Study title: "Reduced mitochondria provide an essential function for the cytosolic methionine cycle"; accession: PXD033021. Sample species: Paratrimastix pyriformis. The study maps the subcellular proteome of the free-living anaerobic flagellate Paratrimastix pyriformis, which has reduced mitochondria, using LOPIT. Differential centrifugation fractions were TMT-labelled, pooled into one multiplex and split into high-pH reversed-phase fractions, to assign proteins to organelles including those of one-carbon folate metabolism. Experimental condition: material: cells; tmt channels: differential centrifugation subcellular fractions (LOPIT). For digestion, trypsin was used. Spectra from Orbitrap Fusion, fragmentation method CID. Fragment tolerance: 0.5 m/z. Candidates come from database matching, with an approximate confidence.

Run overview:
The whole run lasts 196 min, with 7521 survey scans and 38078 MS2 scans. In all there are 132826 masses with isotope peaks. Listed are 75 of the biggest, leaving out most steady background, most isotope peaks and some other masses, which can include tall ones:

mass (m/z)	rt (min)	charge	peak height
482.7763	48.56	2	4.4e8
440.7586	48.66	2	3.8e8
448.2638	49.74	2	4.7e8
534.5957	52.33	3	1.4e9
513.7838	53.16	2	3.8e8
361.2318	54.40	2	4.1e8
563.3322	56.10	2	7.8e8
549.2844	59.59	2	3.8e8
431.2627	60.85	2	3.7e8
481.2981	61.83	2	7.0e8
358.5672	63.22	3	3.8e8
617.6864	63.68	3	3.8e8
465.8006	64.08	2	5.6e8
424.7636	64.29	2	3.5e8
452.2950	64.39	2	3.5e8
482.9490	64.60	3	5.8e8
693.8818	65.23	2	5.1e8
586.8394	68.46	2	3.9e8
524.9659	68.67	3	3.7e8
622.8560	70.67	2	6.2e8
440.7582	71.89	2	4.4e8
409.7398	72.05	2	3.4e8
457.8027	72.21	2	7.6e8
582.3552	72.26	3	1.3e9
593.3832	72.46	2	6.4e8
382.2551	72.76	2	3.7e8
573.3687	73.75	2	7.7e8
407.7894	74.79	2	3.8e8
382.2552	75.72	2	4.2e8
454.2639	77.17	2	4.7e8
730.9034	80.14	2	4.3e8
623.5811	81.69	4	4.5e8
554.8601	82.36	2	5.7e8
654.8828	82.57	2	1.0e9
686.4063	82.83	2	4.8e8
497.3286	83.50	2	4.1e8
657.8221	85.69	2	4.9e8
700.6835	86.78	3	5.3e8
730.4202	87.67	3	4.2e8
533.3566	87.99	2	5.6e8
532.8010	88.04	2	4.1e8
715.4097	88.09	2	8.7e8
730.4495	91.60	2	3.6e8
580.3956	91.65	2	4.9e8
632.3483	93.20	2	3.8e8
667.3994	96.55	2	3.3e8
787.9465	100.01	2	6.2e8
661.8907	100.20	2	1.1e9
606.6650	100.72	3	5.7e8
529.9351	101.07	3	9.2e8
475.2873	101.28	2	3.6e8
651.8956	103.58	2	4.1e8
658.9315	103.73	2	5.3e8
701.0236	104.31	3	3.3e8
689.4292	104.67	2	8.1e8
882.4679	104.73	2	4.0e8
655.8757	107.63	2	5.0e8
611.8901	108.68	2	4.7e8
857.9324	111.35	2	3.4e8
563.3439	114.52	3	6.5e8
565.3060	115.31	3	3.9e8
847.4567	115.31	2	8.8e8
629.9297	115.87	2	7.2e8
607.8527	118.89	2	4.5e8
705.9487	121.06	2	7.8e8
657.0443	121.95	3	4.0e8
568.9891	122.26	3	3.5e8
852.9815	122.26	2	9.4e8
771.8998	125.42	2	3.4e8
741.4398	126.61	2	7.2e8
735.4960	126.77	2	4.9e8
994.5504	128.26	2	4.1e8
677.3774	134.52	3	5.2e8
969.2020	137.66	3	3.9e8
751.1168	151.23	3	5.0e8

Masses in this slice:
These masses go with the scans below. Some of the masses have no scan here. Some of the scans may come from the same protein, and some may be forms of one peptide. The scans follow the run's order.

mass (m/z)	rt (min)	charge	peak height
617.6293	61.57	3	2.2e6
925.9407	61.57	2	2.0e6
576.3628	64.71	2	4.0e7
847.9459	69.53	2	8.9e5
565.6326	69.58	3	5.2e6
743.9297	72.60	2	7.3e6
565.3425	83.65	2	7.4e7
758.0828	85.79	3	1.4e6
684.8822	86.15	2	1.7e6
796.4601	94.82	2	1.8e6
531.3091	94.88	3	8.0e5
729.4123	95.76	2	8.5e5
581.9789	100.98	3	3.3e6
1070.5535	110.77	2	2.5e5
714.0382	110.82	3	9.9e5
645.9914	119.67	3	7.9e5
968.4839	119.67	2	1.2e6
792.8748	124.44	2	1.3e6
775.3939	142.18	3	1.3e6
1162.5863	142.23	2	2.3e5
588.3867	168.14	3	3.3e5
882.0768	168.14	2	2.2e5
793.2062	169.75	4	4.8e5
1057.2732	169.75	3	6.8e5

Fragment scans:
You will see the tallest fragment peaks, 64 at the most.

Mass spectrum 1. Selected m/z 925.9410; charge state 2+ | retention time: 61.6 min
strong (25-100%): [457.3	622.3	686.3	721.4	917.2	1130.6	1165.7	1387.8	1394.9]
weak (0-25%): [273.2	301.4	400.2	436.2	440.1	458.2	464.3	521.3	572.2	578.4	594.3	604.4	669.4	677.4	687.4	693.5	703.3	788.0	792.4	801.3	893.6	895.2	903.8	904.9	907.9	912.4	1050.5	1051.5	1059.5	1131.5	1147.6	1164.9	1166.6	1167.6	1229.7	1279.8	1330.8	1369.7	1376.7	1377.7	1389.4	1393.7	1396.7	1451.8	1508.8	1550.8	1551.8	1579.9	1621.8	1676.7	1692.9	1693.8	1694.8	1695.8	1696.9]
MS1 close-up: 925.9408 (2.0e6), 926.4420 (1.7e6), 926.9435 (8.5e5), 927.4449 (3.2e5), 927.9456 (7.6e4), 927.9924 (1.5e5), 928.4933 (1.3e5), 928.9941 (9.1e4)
Candidates:
1. (+229.16)-AYGTVAEEDNDGGAPR: very high
From: YgeY family selenium metabolism-linked hydrolase (PAPYR_7431, A0ABQ8UGZ3)
Fragment assignments: 273.2 a1 | 301.4 b1 | 400.2 y4 | 436.2 a2 | 457.3 y5 | 458.2 y5 isotope | 464.3 b2 | 521.3 b3 | 572.2 y6 | 594.3 a4 | 604.4 b4-H2O | 622.3 b4 | 669.4 y7-NH3 | 686.3 y7 | 687.4 y7 isotope | 693.5 a5 | 703.3 b5-H2O | 721.4 b5 | 792.4 b6 | 801.3 y8 | 893.6 a7 | 903.8 b7-H2O | 904.9 b7-H2O isotope | 912.4 y9-H2O | 917.2 parent-H2O(2+) | 1050.5 b8 | 1051.5 b8 isotope | 1059.5 y10 | 1130.6 y11 | 1131.5 y11 isotope | 1147.6 b9-H2O | 1165.7 b9 | 1166.6 b9 isotope | 1229.7 y12 | 1279.8 b10 | 1330.8 y13 | 1369.7 y14-H2O | 1376.7 b11-H2O | 1387.8 y14 | 1394.9 b11 | 1451.8 b12 | 1508.8 b13 | 1550.8 y15 | 1579.9 b14 | 1676.7 b15

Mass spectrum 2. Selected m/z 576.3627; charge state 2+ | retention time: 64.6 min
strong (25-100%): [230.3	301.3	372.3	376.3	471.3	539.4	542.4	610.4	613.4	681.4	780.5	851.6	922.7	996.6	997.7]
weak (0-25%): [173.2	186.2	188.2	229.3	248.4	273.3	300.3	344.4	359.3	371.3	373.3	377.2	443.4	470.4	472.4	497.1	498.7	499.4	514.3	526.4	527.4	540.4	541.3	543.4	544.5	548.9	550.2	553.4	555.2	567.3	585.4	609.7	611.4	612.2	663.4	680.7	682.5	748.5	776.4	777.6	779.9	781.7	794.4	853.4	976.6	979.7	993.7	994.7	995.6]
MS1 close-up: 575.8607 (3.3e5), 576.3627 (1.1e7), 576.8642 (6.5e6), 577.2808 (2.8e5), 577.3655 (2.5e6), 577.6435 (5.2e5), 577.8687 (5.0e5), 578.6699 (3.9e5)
Candidates:
1. (+229.16)-AAVAAYK(+229.16): very high
From: YgeY family selenium metabolism-linked hydrolase (PAPYR_7431, A0ABQ8UGZ3)
Fragment assignments: 273.3 a1 | 301.3 b1 | 344.4 a2 | 372.3 b2 | 373.3 b2 isotope | 376.3 y1 | 377.2 y1 isotope | 443.4 a3 | 471.3 b3 | 472.4 b3 isotope | 514.3 a4 | 539.4 y2 | 540.4 y2 isotope | 542.4 b4 | 543.4 b4 isotope | 567.3 parent-H2O(2+) | 585.4 a5 | 610.4 y3 | 611.4 y3 isotope | 613.4 b5 | 681.4 y4 | 682.5 y4 isotope | 748.5 a6 | 776.4 b6 | 780.5 y5 | 851.6 y6

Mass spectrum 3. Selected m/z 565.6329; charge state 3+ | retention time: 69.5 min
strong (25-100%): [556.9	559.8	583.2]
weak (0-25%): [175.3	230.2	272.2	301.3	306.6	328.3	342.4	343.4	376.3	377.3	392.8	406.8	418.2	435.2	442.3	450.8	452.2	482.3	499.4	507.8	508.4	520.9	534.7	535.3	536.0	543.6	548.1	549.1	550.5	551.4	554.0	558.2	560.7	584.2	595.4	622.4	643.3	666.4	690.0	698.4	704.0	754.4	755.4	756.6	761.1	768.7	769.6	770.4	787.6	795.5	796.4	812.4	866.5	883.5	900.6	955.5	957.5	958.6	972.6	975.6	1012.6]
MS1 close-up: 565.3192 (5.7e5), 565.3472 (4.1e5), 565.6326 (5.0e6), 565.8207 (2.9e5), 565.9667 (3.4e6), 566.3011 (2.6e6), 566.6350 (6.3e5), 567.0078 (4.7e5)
Candidates:
1. (+229.16)-RIIAEANDMYNR: very high
From: YgeY family selenium metabolism-linked hydrolase (PAPYR_7431, A0ABQ8UGZ3)
Fragment assignments: 175.3 y1 | 272.2 y2-NH3 | 406.8 y6(2+) or b5(2+) | 435.2 y3-NH3 | 452.2 y3 | 499.4 b2 or b7(2+) | 556.9 b8(2+) | 559.8 parent-H2O(3+) | 583.2 y4 | 584.2 y4 isotope | 595.4 b3-NH3 | 622.4 b9(2+) | 666.4 b4-NH3 | 698.4 y5 | 704.0 b10(2+) | 761.1 b11(2+) | 812.4 y6 or b5 | 883.5 b6 or y7 | 1012.6 y8

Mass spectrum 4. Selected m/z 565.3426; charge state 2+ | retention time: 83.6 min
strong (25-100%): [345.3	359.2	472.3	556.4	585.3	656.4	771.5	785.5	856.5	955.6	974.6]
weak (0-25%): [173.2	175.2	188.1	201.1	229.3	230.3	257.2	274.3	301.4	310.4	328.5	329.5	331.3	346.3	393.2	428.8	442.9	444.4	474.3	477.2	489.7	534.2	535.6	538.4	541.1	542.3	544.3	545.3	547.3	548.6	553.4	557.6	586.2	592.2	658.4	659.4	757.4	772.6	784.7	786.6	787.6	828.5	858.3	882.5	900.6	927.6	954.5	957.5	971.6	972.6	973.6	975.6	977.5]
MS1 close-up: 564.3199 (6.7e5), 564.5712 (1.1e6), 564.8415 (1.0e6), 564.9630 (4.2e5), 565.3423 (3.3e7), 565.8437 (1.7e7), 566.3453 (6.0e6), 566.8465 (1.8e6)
Candidates:
1. (+229.16)-EILAEAVR: very high
From: YgeY family selenium metabolism-linked hydrolase (PAPYR_7431, A0ABQ8UGZ3)
Fragment assignments: 175.2 y1 | 257.2 y2-NH3 | 274.3 y2 | 331.3 a1 | 345.3 y3 | 359.2 b1 | 444.4 a2 | 472.3 b2 | 474.3 y4 | 545.3 y5 | 556.4 parent-H2O(2+) | 585.3 b3 | 586.2 b3 isotope | 656.4 b4 | 658.4 y6 | 659.4 y6 isotope | 757.4 a5 | 771.5 y7 | 772.6 y7 isotope | 785.5 b5 | 786.6 b5 isotope | 856.5 b6 | 927.6 a7 | 955.6 b7

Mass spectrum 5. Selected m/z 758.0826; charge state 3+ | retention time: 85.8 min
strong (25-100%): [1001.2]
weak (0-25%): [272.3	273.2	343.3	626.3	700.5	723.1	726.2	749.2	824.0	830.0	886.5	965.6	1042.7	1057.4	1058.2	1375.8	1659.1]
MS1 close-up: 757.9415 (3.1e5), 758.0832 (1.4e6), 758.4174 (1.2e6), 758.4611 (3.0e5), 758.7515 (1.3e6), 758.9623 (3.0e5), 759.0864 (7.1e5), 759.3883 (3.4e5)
Candidates:
1. (+229.16)-IPADYVNK(+229.16)PVSEGGDPR: high
From: YgeY family selenium metabolism-linked hydrolase (PAPYR_7431, A0ABQ8UGZ3)
Fragment assignments: 272.3 y2 | 343.3 b1 | 626.3 b4 | 824.0 y13(2+) | 965.6 y16(2+) | 1001.2 b15(2+)

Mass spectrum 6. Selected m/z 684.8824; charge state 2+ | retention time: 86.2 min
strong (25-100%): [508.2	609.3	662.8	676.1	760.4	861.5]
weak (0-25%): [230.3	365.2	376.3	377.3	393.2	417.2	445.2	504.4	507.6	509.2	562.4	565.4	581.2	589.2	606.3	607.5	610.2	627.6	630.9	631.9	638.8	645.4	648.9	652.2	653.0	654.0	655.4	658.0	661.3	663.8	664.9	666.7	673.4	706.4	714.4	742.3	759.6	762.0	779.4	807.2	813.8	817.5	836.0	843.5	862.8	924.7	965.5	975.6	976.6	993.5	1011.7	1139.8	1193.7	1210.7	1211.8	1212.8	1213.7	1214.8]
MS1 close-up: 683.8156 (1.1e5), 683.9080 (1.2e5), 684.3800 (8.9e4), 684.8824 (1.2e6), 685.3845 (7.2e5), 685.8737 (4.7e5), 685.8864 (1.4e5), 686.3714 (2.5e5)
Candidates:
1. (+229.16)-YDTPTWK(+229.16): very high
From: YgeY family selenium metabolism-linked hydrolase (PAPYR_7431, A0ABQ8UGZ3)
Fragment assignments: 365.2 a1 | 376.3 y1 | 377.3 y1 isotope | 393.2 b1 | 508.2 b2 | 509.2 b2 isotope | 562.4 y2 | 581.2 a3 | 609.3 b3 | 610.2 b3 isotope | 645.4 y3-H2O | 676.1 parent-H2O(2+) | 706.4 b4 | 742.3 y4-H2O | 760.4 y4 | 779.4 a5 | 843.5 y5-H2O | 861.5 y5 | 965.5 a6 | 975.6 b6-H2O | 976.6 y6 | 993.5 b6

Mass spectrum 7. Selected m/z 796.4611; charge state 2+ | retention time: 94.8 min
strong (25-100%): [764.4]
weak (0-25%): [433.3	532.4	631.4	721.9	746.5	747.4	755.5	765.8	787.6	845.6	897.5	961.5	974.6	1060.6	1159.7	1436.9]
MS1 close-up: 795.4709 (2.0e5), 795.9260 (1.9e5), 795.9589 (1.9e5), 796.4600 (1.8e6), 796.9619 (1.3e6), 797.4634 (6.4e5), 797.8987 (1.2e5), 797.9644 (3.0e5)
Candidates:
1. (+229.16)-M(+15.99)QIEVDVVGK(+229.16): high
From: YgeY family selenium metabolism-linked hydrolase (PAPYR_7431, A0ABQ8UGZ3)
Fragment assignments: 433.3 y2 | 532.4 y3 | 631.4 y4 | 787.6 parent-H2O(2+) | 961.5 b6 | 974.6 y7 | 1060.6 b7 | 1159.7 b8

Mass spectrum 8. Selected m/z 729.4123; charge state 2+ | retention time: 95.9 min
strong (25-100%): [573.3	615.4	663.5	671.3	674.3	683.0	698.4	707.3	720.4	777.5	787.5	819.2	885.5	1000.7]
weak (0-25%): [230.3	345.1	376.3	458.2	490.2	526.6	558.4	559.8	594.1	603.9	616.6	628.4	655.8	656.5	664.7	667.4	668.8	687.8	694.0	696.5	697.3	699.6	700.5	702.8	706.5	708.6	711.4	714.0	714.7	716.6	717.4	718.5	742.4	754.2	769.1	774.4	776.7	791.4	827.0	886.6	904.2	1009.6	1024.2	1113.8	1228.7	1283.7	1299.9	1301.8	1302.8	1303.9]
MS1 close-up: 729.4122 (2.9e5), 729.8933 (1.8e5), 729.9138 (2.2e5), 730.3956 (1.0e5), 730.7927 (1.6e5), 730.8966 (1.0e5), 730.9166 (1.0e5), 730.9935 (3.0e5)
Candidates:
1. (+229.16)-DIDTLPSVAAAR: very high
From: YgeY family selenium metabolism-linked hydrolase (PAPYR_7431, A0ABQ8UGZ3)
Fragment assignments: 345.1 b1 | 458.2 b2 | 573.3 b3 | 671.3 y7 | 674.3 b4 | 720.4 parent-H2O(2+) | 787.5 b5 | 885.5 y9 | 886.6 y9 isotope | 1283.7 b11

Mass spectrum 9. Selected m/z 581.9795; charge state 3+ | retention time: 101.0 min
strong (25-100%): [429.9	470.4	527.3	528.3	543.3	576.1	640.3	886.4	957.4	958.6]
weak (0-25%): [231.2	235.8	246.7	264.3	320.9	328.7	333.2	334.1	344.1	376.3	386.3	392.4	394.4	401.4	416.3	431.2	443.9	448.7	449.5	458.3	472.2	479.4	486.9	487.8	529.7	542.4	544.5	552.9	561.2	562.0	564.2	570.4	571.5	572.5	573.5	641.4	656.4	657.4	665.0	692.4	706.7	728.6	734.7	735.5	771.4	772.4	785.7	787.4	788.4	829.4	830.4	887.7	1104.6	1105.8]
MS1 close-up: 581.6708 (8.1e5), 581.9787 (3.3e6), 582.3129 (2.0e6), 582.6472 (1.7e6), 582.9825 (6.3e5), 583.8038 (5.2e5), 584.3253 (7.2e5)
Candidates:
1. (+229.16)-EAILDDAFLGHGTR: very high
From: YgeY family selenium metabolism-linked hydrolase (PAPYR_7431, A0ABQ8UGZ3)
Fragment assignments: 235.8 y4(2+) | 264.3 y5(2+) | 320.9 y6(2+) | 333.2 y3 | 394.4 y7(2+) | 429.9 y8(2+) | 443.9 b6(2+) | 470.4 b7-H2O(2+) or y4 | 479.4 b7(2+) | 527.3 y5 | 528.3 y5 isotope | 543.3 b3 | 552.9 b8(2+) | 576.1 parent-H2O(3+) | 640.3 y6 | 641.4 y6 isotope | 656.4 b4 | 657.4 b4 isotope | 706.7 b11(2+) | 771.4 b5 | 772.4 b5 isotope | 785.7 b13(2+) | 787.4 y7 | 788.4 y7 isotope | 886.4 b6 | 957.4 b7 | 958.6 b7 isotope | 1104.6 b8 | 1105.8 b8 isotope

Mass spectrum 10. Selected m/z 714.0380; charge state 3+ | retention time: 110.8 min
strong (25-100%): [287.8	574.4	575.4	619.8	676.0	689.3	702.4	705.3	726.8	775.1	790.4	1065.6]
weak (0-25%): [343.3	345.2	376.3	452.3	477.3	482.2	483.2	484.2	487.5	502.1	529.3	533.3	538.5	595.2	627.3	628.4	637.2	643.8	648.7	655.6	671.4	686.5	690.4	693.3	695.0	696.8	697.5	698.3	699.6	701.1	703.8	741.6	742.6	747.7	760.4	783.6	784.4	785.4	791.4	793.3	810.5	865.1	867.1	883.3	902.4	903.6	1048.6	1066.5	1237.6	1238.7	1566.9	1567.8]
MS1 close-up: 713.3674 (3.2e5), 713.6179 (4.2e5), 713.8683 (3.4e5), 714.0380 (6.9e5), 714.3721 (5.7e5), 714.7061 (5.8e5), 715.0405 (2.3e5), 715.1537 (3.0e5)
Candidates:
1. (+229.16)-IGGGIDC(+57.02)YDGLTDPTK(+229.16): very high
From: YgeY family selenium metabolism-linked hydrolase (PAPYR_7431, A0ABQ8UGZ3)
Fragment assignments: 287.8 y3(2+) | 343.3 b1 | 345.2 y4(2+) | 376.3 y1 | 477.3 y2 | 529.3 y8-H2O(2+) | 533.3 b8(2+) | 538.5 y8(2+) | 574.4 y3 | 575.4 y3 isotope | 619.8 y9(2+) or b10(2+) | 627.3 b5 | 671.4 y4-H2O | 676.0 b11(2+) | 689.3 y4 | 690.4 y4 isotope | 726.8 b12(2+) | 775.1 b13-H2O(2+) | 790.4 y5 | 791.4 y5 isotope | 883.3 b15(2+) | 902.4 b7 | 1065.6 b8 | 1237.6 b10 | 1238.7 y9 | 1566.9 b13

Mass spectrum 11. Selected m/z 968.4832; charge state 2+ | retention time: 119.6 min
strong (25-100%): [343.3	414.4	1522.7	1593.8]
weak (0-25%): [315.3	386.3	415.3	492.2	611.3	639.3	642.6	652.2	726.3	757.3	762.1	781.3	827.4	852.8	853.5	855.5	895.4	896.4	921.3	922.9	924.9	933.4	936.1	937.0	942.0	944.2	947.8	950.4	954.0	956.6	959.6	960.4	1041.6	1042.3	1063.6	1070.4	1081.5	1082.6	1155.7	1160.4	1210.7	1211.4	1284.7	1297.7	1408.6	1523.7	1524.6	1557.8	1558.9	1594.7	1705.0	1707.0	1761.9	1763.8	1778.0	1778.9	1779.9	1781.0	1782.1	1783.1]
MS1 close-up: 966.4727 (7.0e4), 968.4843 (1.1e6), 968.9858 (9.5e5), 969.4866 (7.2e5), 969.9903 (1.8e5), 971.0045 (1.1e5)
Candidates:
1. (+229.16)-LAPQSEWNEC(+57.02)LFGR: very high
From: YgeY family selenium metabolism-linked hydrolase (PAPYR_7431, A0ABQ8UGZ3)
Fragment assignments: 315.3 a1 | 343.3 b1 | 386.3 a2 | 414.4 b2 | 415.3 b2 isotope | 492.2 y4 | 639.3 b4 | 726.3 b5 | 762.1 y12(2+) | 781.3 y6 | 827.4 a6 | 855.5 b6 | 895.4 y7 | 896.4 y7 isotope | 959.6 parent-H2O(2+) | 1041.6 b7 | 1063.6 y8-H2O | 1081.5 y8 | 1082.6 y8 isotope | 1155.7 b8 | 1210.7 y9 | 1284.7 b9 | 1297.7 y10 | 1408.6 y11-NH3 | 1522.7 y12 | 1523.7 y12 isotope | 1557.8 b11 | 1558.9 b11 isotope | 1593.8 y13 | 1594.7 y13 isotope | 1705.0 b12 | 1761.9 b13

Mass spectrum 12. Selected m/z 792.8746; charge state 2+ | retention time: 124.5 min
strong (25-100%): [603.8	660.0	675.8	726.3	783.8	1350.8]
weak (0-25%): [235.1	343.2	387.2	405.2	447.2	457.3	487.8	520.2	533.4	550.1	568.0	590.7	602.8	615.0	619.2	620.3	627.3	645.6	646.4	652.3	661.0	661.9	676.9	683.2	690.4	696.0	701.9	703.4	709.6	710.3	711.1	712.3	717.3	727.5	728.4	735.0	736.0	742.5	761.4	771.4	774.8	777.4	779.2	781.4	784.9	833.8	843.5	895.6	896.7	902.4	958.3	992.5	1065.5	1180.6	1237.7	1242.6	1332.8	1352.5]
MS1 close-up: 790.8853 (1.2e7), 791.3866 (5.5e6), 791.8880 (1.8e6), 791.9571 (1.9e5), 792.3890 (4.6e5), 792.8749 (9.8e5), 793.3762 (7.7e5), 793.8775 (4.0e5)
Compared with scan 10, the neutral mass is about 555.36 Da lighter. The peaks in common include scan 10's b1, b5, b7, b8 and b10. Shifted by that mass: that scan's y5 to 235.1 (y2 here), y9 to 683.2 (y6 here).
Candidates:
1. (+229.16)-IGGGIDC(+57.02)YDGLTD: very high
From: YgeY family selenium metabolism-linked hydrolase (PAPYR_7431, A0ABQ8UGZ3)
Fragment assignments: 235.1 y2 | 343.2 b1 | 387.2 y4-H2O | 405.2 y4 | 457.3 b3 | 520.2 y5 | 627.3 b5 | 683.2 y6 | 742.5 b6 | 783.8 parent-H2O(2+) | 843.5 y7 | 902.4 b7 | 958.3 y8 | 1065.5 b8 | 1180.6 b9 | 1237.7 b10 | 1242.6 y12 | 1332.8 b11-H2O | 1350.8 b11

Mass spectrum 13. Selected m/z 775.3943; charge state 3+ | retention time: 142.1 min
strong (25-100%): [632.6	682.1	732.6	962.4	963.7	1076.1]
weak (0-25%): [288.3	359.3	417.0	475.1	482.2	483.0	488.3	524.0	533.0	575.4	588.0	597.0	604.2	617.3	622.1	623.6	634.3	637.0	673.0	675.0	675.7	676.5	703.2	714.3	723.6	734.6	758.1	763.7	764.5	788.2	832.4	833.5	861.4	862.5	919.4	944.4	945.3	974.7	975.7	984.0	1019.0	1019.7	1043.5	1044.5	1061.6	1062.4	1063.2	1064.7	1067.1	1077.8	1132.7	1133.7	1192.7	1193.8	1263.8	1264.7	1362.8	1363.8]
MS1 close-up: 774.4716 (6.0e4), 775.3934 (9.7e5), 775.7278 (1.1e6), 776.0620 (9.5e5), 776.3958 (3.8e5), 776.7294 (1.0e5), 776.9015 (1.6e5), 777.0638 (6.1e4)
Candidates:
1. (+229.16)-VFVQEMTQAVTEDEEAIR: very high
From: TFIIS N-terminal domain-containing protein (PAPYR_9620, A0ABQ8U820)
Fragment assignments: 288.3 y2 | 359.3 y3 | 488.3 y4 | 524.0 b7-H2O(2+) | 533.0 b7(2+) | 575.4 b3 | 617.3 y5 | 632.6 b9(2+) | 682.1 b10(2+) | 732.6 b11(2+) | 861.4 y7 | 862.5 y7 isotope | 962.4 y8 | 963.7 b6 | 1044.5 y9-NH3 | 1061.6 y9 | 1062.4 y9 isotope | 1064.7 b7 | 1132.7 y10 | 1133.7 y10 isotope | 1192.7 b8 | 1263.8 b9 | 1362.8 b10 | 1363.8 b10 isotope

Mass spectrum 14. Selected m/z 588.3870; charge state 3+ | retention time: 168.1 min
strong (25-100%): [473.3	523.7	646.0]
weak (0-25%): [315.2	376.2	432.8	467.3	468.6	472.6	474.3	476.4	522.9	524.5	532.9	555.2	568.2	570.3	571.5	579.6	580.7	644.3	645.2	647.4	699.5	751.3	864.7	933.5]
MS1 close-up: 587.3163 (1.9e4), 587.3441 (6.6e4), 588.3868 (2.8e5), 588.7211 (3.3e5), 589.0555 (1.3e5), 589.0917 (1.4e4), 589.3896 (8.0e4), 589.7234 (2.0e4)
Candidates:
1. (+229.16)-LPDPVLSLLIPK(+229.16): very high
From: Uncharacterized protein (PAPYR_2214, A0ABQ8URX1)
Fragment assignments: 376.2 y1 | 432.8 b6(2+) | 467.3 b7-H2O(2+) | 473.3 y2 | 474.3 y2 isotope | 476.4 b7(2+) | 523.7 b8-H2O(2+) | 532.9 b8(2+) | 646.0 b10(2+) | 699.5 y4 | 933.5 b7-H2O

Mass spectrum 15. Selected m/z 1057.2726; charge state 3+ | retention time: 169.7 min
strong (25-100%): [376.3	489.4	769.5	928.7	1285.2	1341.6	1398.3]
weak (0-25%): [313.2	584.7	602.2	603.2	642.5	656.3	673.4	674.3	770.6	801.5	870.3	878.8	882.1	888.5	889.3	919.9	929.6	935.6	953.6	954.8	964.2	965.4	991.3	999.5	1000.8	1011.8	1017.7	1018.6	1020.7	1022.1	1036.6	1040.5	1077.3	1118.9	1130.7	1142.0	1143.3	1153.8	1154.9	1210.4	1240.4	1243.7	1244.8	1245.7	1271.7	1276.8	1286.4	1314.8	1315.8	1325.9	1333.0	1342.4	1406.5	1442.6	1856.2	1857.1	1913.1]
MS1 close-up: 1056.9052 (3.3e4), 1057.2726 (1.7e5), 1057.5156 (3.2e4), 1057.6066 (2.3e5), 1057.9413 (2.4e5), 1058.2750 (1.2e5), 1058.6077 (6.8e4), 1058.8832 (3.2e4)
Candidates:
1. (+229.16)-IALELPSTVGDTSENVALIESQALLK(+229.16): very high
From: TFIIS N-terminal domain-containing protein (PAPYR_9620, A0ABQ8U820)
Fragment assignments: 376.3 y1 | 489.4 y2 | 602.2 y3 | 603.2 y3 isotope | 656.3 b4 | 673.4 y4 | 674.3 y4 isotope | 769.5 b5 | 770.6 b5 isotope | 801.5 y5 | 888.5 y6 | 928.7 b16(2+) | 935.6 b7-H2O | 953.6 b7 | 964.2 b17(2+) | 999.5 y7-H2O | 1017.7 y7 | 1018.6 y7 isotope | 1020.7 b18(2+) | 1036.6 b8-H2O | 1077.3 b19(2+) | 1130.7 y8 | 1153.8 b9 | 1154.9 b9 isotope | 1240.4 b22-H2O(2+) | 1243.7 y9 | 1244.8 y9 isotope | 1314.8 y10 | 1325.9 b11 | 1341.6 b24(2+) | 1856.2 b16

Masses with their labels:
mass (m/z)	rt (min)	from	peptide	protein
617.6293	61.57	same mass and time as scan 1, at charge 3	(+229.16)-AYGTVAEEDNDGGAPR	YgeY family selenium metabolism-linked hydrolase (A0ABQ8UGZ3)
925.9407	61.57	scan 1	(+229.16)-AYGTVAEEDNDGGAPR	YgeY family selenium metabolism-linked hydrolase (A0ABQ8UGZ3)
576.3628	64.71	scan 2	(+229.16)-AAVAAYK(+229.16)	YgeY family selenium metabolism-linked hydrolase (A0ABQ8UGZ3)
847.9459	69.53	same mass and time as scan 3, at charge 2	(+229.16)-RIIAEANDMYNR	YgeY family selenium metabolism-linked hydrolase (A0ABQ8UGZ3)
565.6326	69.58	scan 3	(+229.16)-RIIAEANDMYNR	YgeY family selenium metabolism-linked hydrolase (A0ABQ8UGZ3)
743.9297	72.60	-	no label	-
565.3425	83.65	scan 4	(+229.16)-EILAEAVR	YgeY family selenium metabolism-linked hydrolase (A0ABQ8UGZ3)
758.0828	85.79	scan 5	(+229.16)-IPADYVNK(+229.16)PVSEGGDPR	YgeY family selenium metabolism-linked hydrolase (A0ABQ8UGZ3)
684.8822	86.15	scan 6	(+229.16)-YDTPTWK(+229.16)	YgeY family selenium metabolism-linked hydrolase (A0ABQ8UGZ3)
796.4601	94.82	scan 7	(+229.16)-M(+15.99)QIEVDVVGK(+229.16)	YgeY family selenium metabolism-linked hydrolase (A0ABQ8UGZ3)
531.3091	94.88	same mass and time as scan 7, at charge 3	(+229.16)-M(+15.99)QIEVDVVGK(+229.16)	YgeY family selenium metabolism-linked hydrolase (A0ABQ8UGZ3)
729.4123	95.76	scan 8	(+229.16)-DIDTLPSVAAAR	YgeY family selenium metabolism-linked hydrolase (A0ABQ8UGZ3)
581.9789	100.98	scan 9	(+229.16)-EAILDDAFLGHGTR	YgeY family selenium metabolism-linked hydrolase (A0ABQ8UGZ3)
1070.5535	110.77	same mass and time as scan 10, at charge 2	(+229.16)-IGGGIDC(+57.02)YDGLTDPTK(+229.16)	YgeY family selenium metabolism-linked hydrolase (A0ABQ8UGZ3)
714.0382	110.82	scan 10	(+229.16)-IGGGIDC(+57.02)YDGLTDPTK(+229.16)	YgeY family selenium metabolism-linked hydrolase (A0ABQ8UGZ3)
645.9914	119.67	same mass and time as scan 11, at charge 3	(+229.16)-LAPQSEWNEC(+57.02)LFGR	YgeY family selenium metabolism-linked hydrolase (A0ABQ8UGZ3)
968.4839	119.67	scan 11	(+229.16)-LAPQSEWNEC(+57.02)LFGR	YgeY family selenium metabolism-linked hydrolase (A0ABQ8UGZ3)
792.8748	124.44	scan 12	(+229.16)-IGGGIDC(+57.02)YDGLTD	YgeY family selenium metabolism-linked hydrolase (A0ABQ8UGZ3)
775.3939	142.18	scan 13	(+229.16)-VFVQEMTQAVTEDEEAIR	TFIIS N-terminal domain-containing protein (A0ABQ8U820)
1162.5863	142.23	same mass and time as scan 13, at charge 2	(+229.16)-VFVQEMTQAVTEDEEAIR	TFIIS N-terminal domain-containing protein (A0ABQ8U820)
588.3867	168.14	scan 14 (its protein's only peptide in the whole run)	(+229.16)-LPDPVLSLLIPK(+229.16)	Uncharacterized protein (A0ABQ8URX1) (rests on one peptide)
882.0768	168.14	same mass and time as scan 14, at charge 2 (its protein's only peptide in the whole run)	(+229.16)-LPDPVLSLLIPK(+229.16)	Uncharacterized protein (A0ABQ8URX1) (rests on one peptide)
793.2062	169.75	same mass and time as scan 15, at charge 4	(+229.16)-IALELPSTVGDTSENVALIESQALLK(+229.16)	TFIIS N-terminal domain-containing protein (A0ABQ8U820)
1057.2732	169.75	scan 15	(+229.16)-IALELPSTVGDTSENVALIESQALLK(+229.16)	TFIIS N-terminal domain-containing protein (A0ABQ8U820)

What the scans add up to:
- Scans 1, 2, 3, 4, 5, 6, 7, 8, 9, 10, 11 and 12: 12 peptides of YgeY family selenium metabolism-linked hydrolase (PAPYR_7431, A0ABQ8UGZ3). These scans cover residues 20-44, 121-136, 149-162, 197-212, 255-264, 283-294, 296-309, 348-359, 372-378 and 402-408 of its 519 residues.
- Scans 13 and 15: 2 peptides of TFIIS N-terminal domain-containing protein (PAPYR_9620, A0ABQ8U820). These scans cover residues 375-392 and 498-523 of its 653 residues.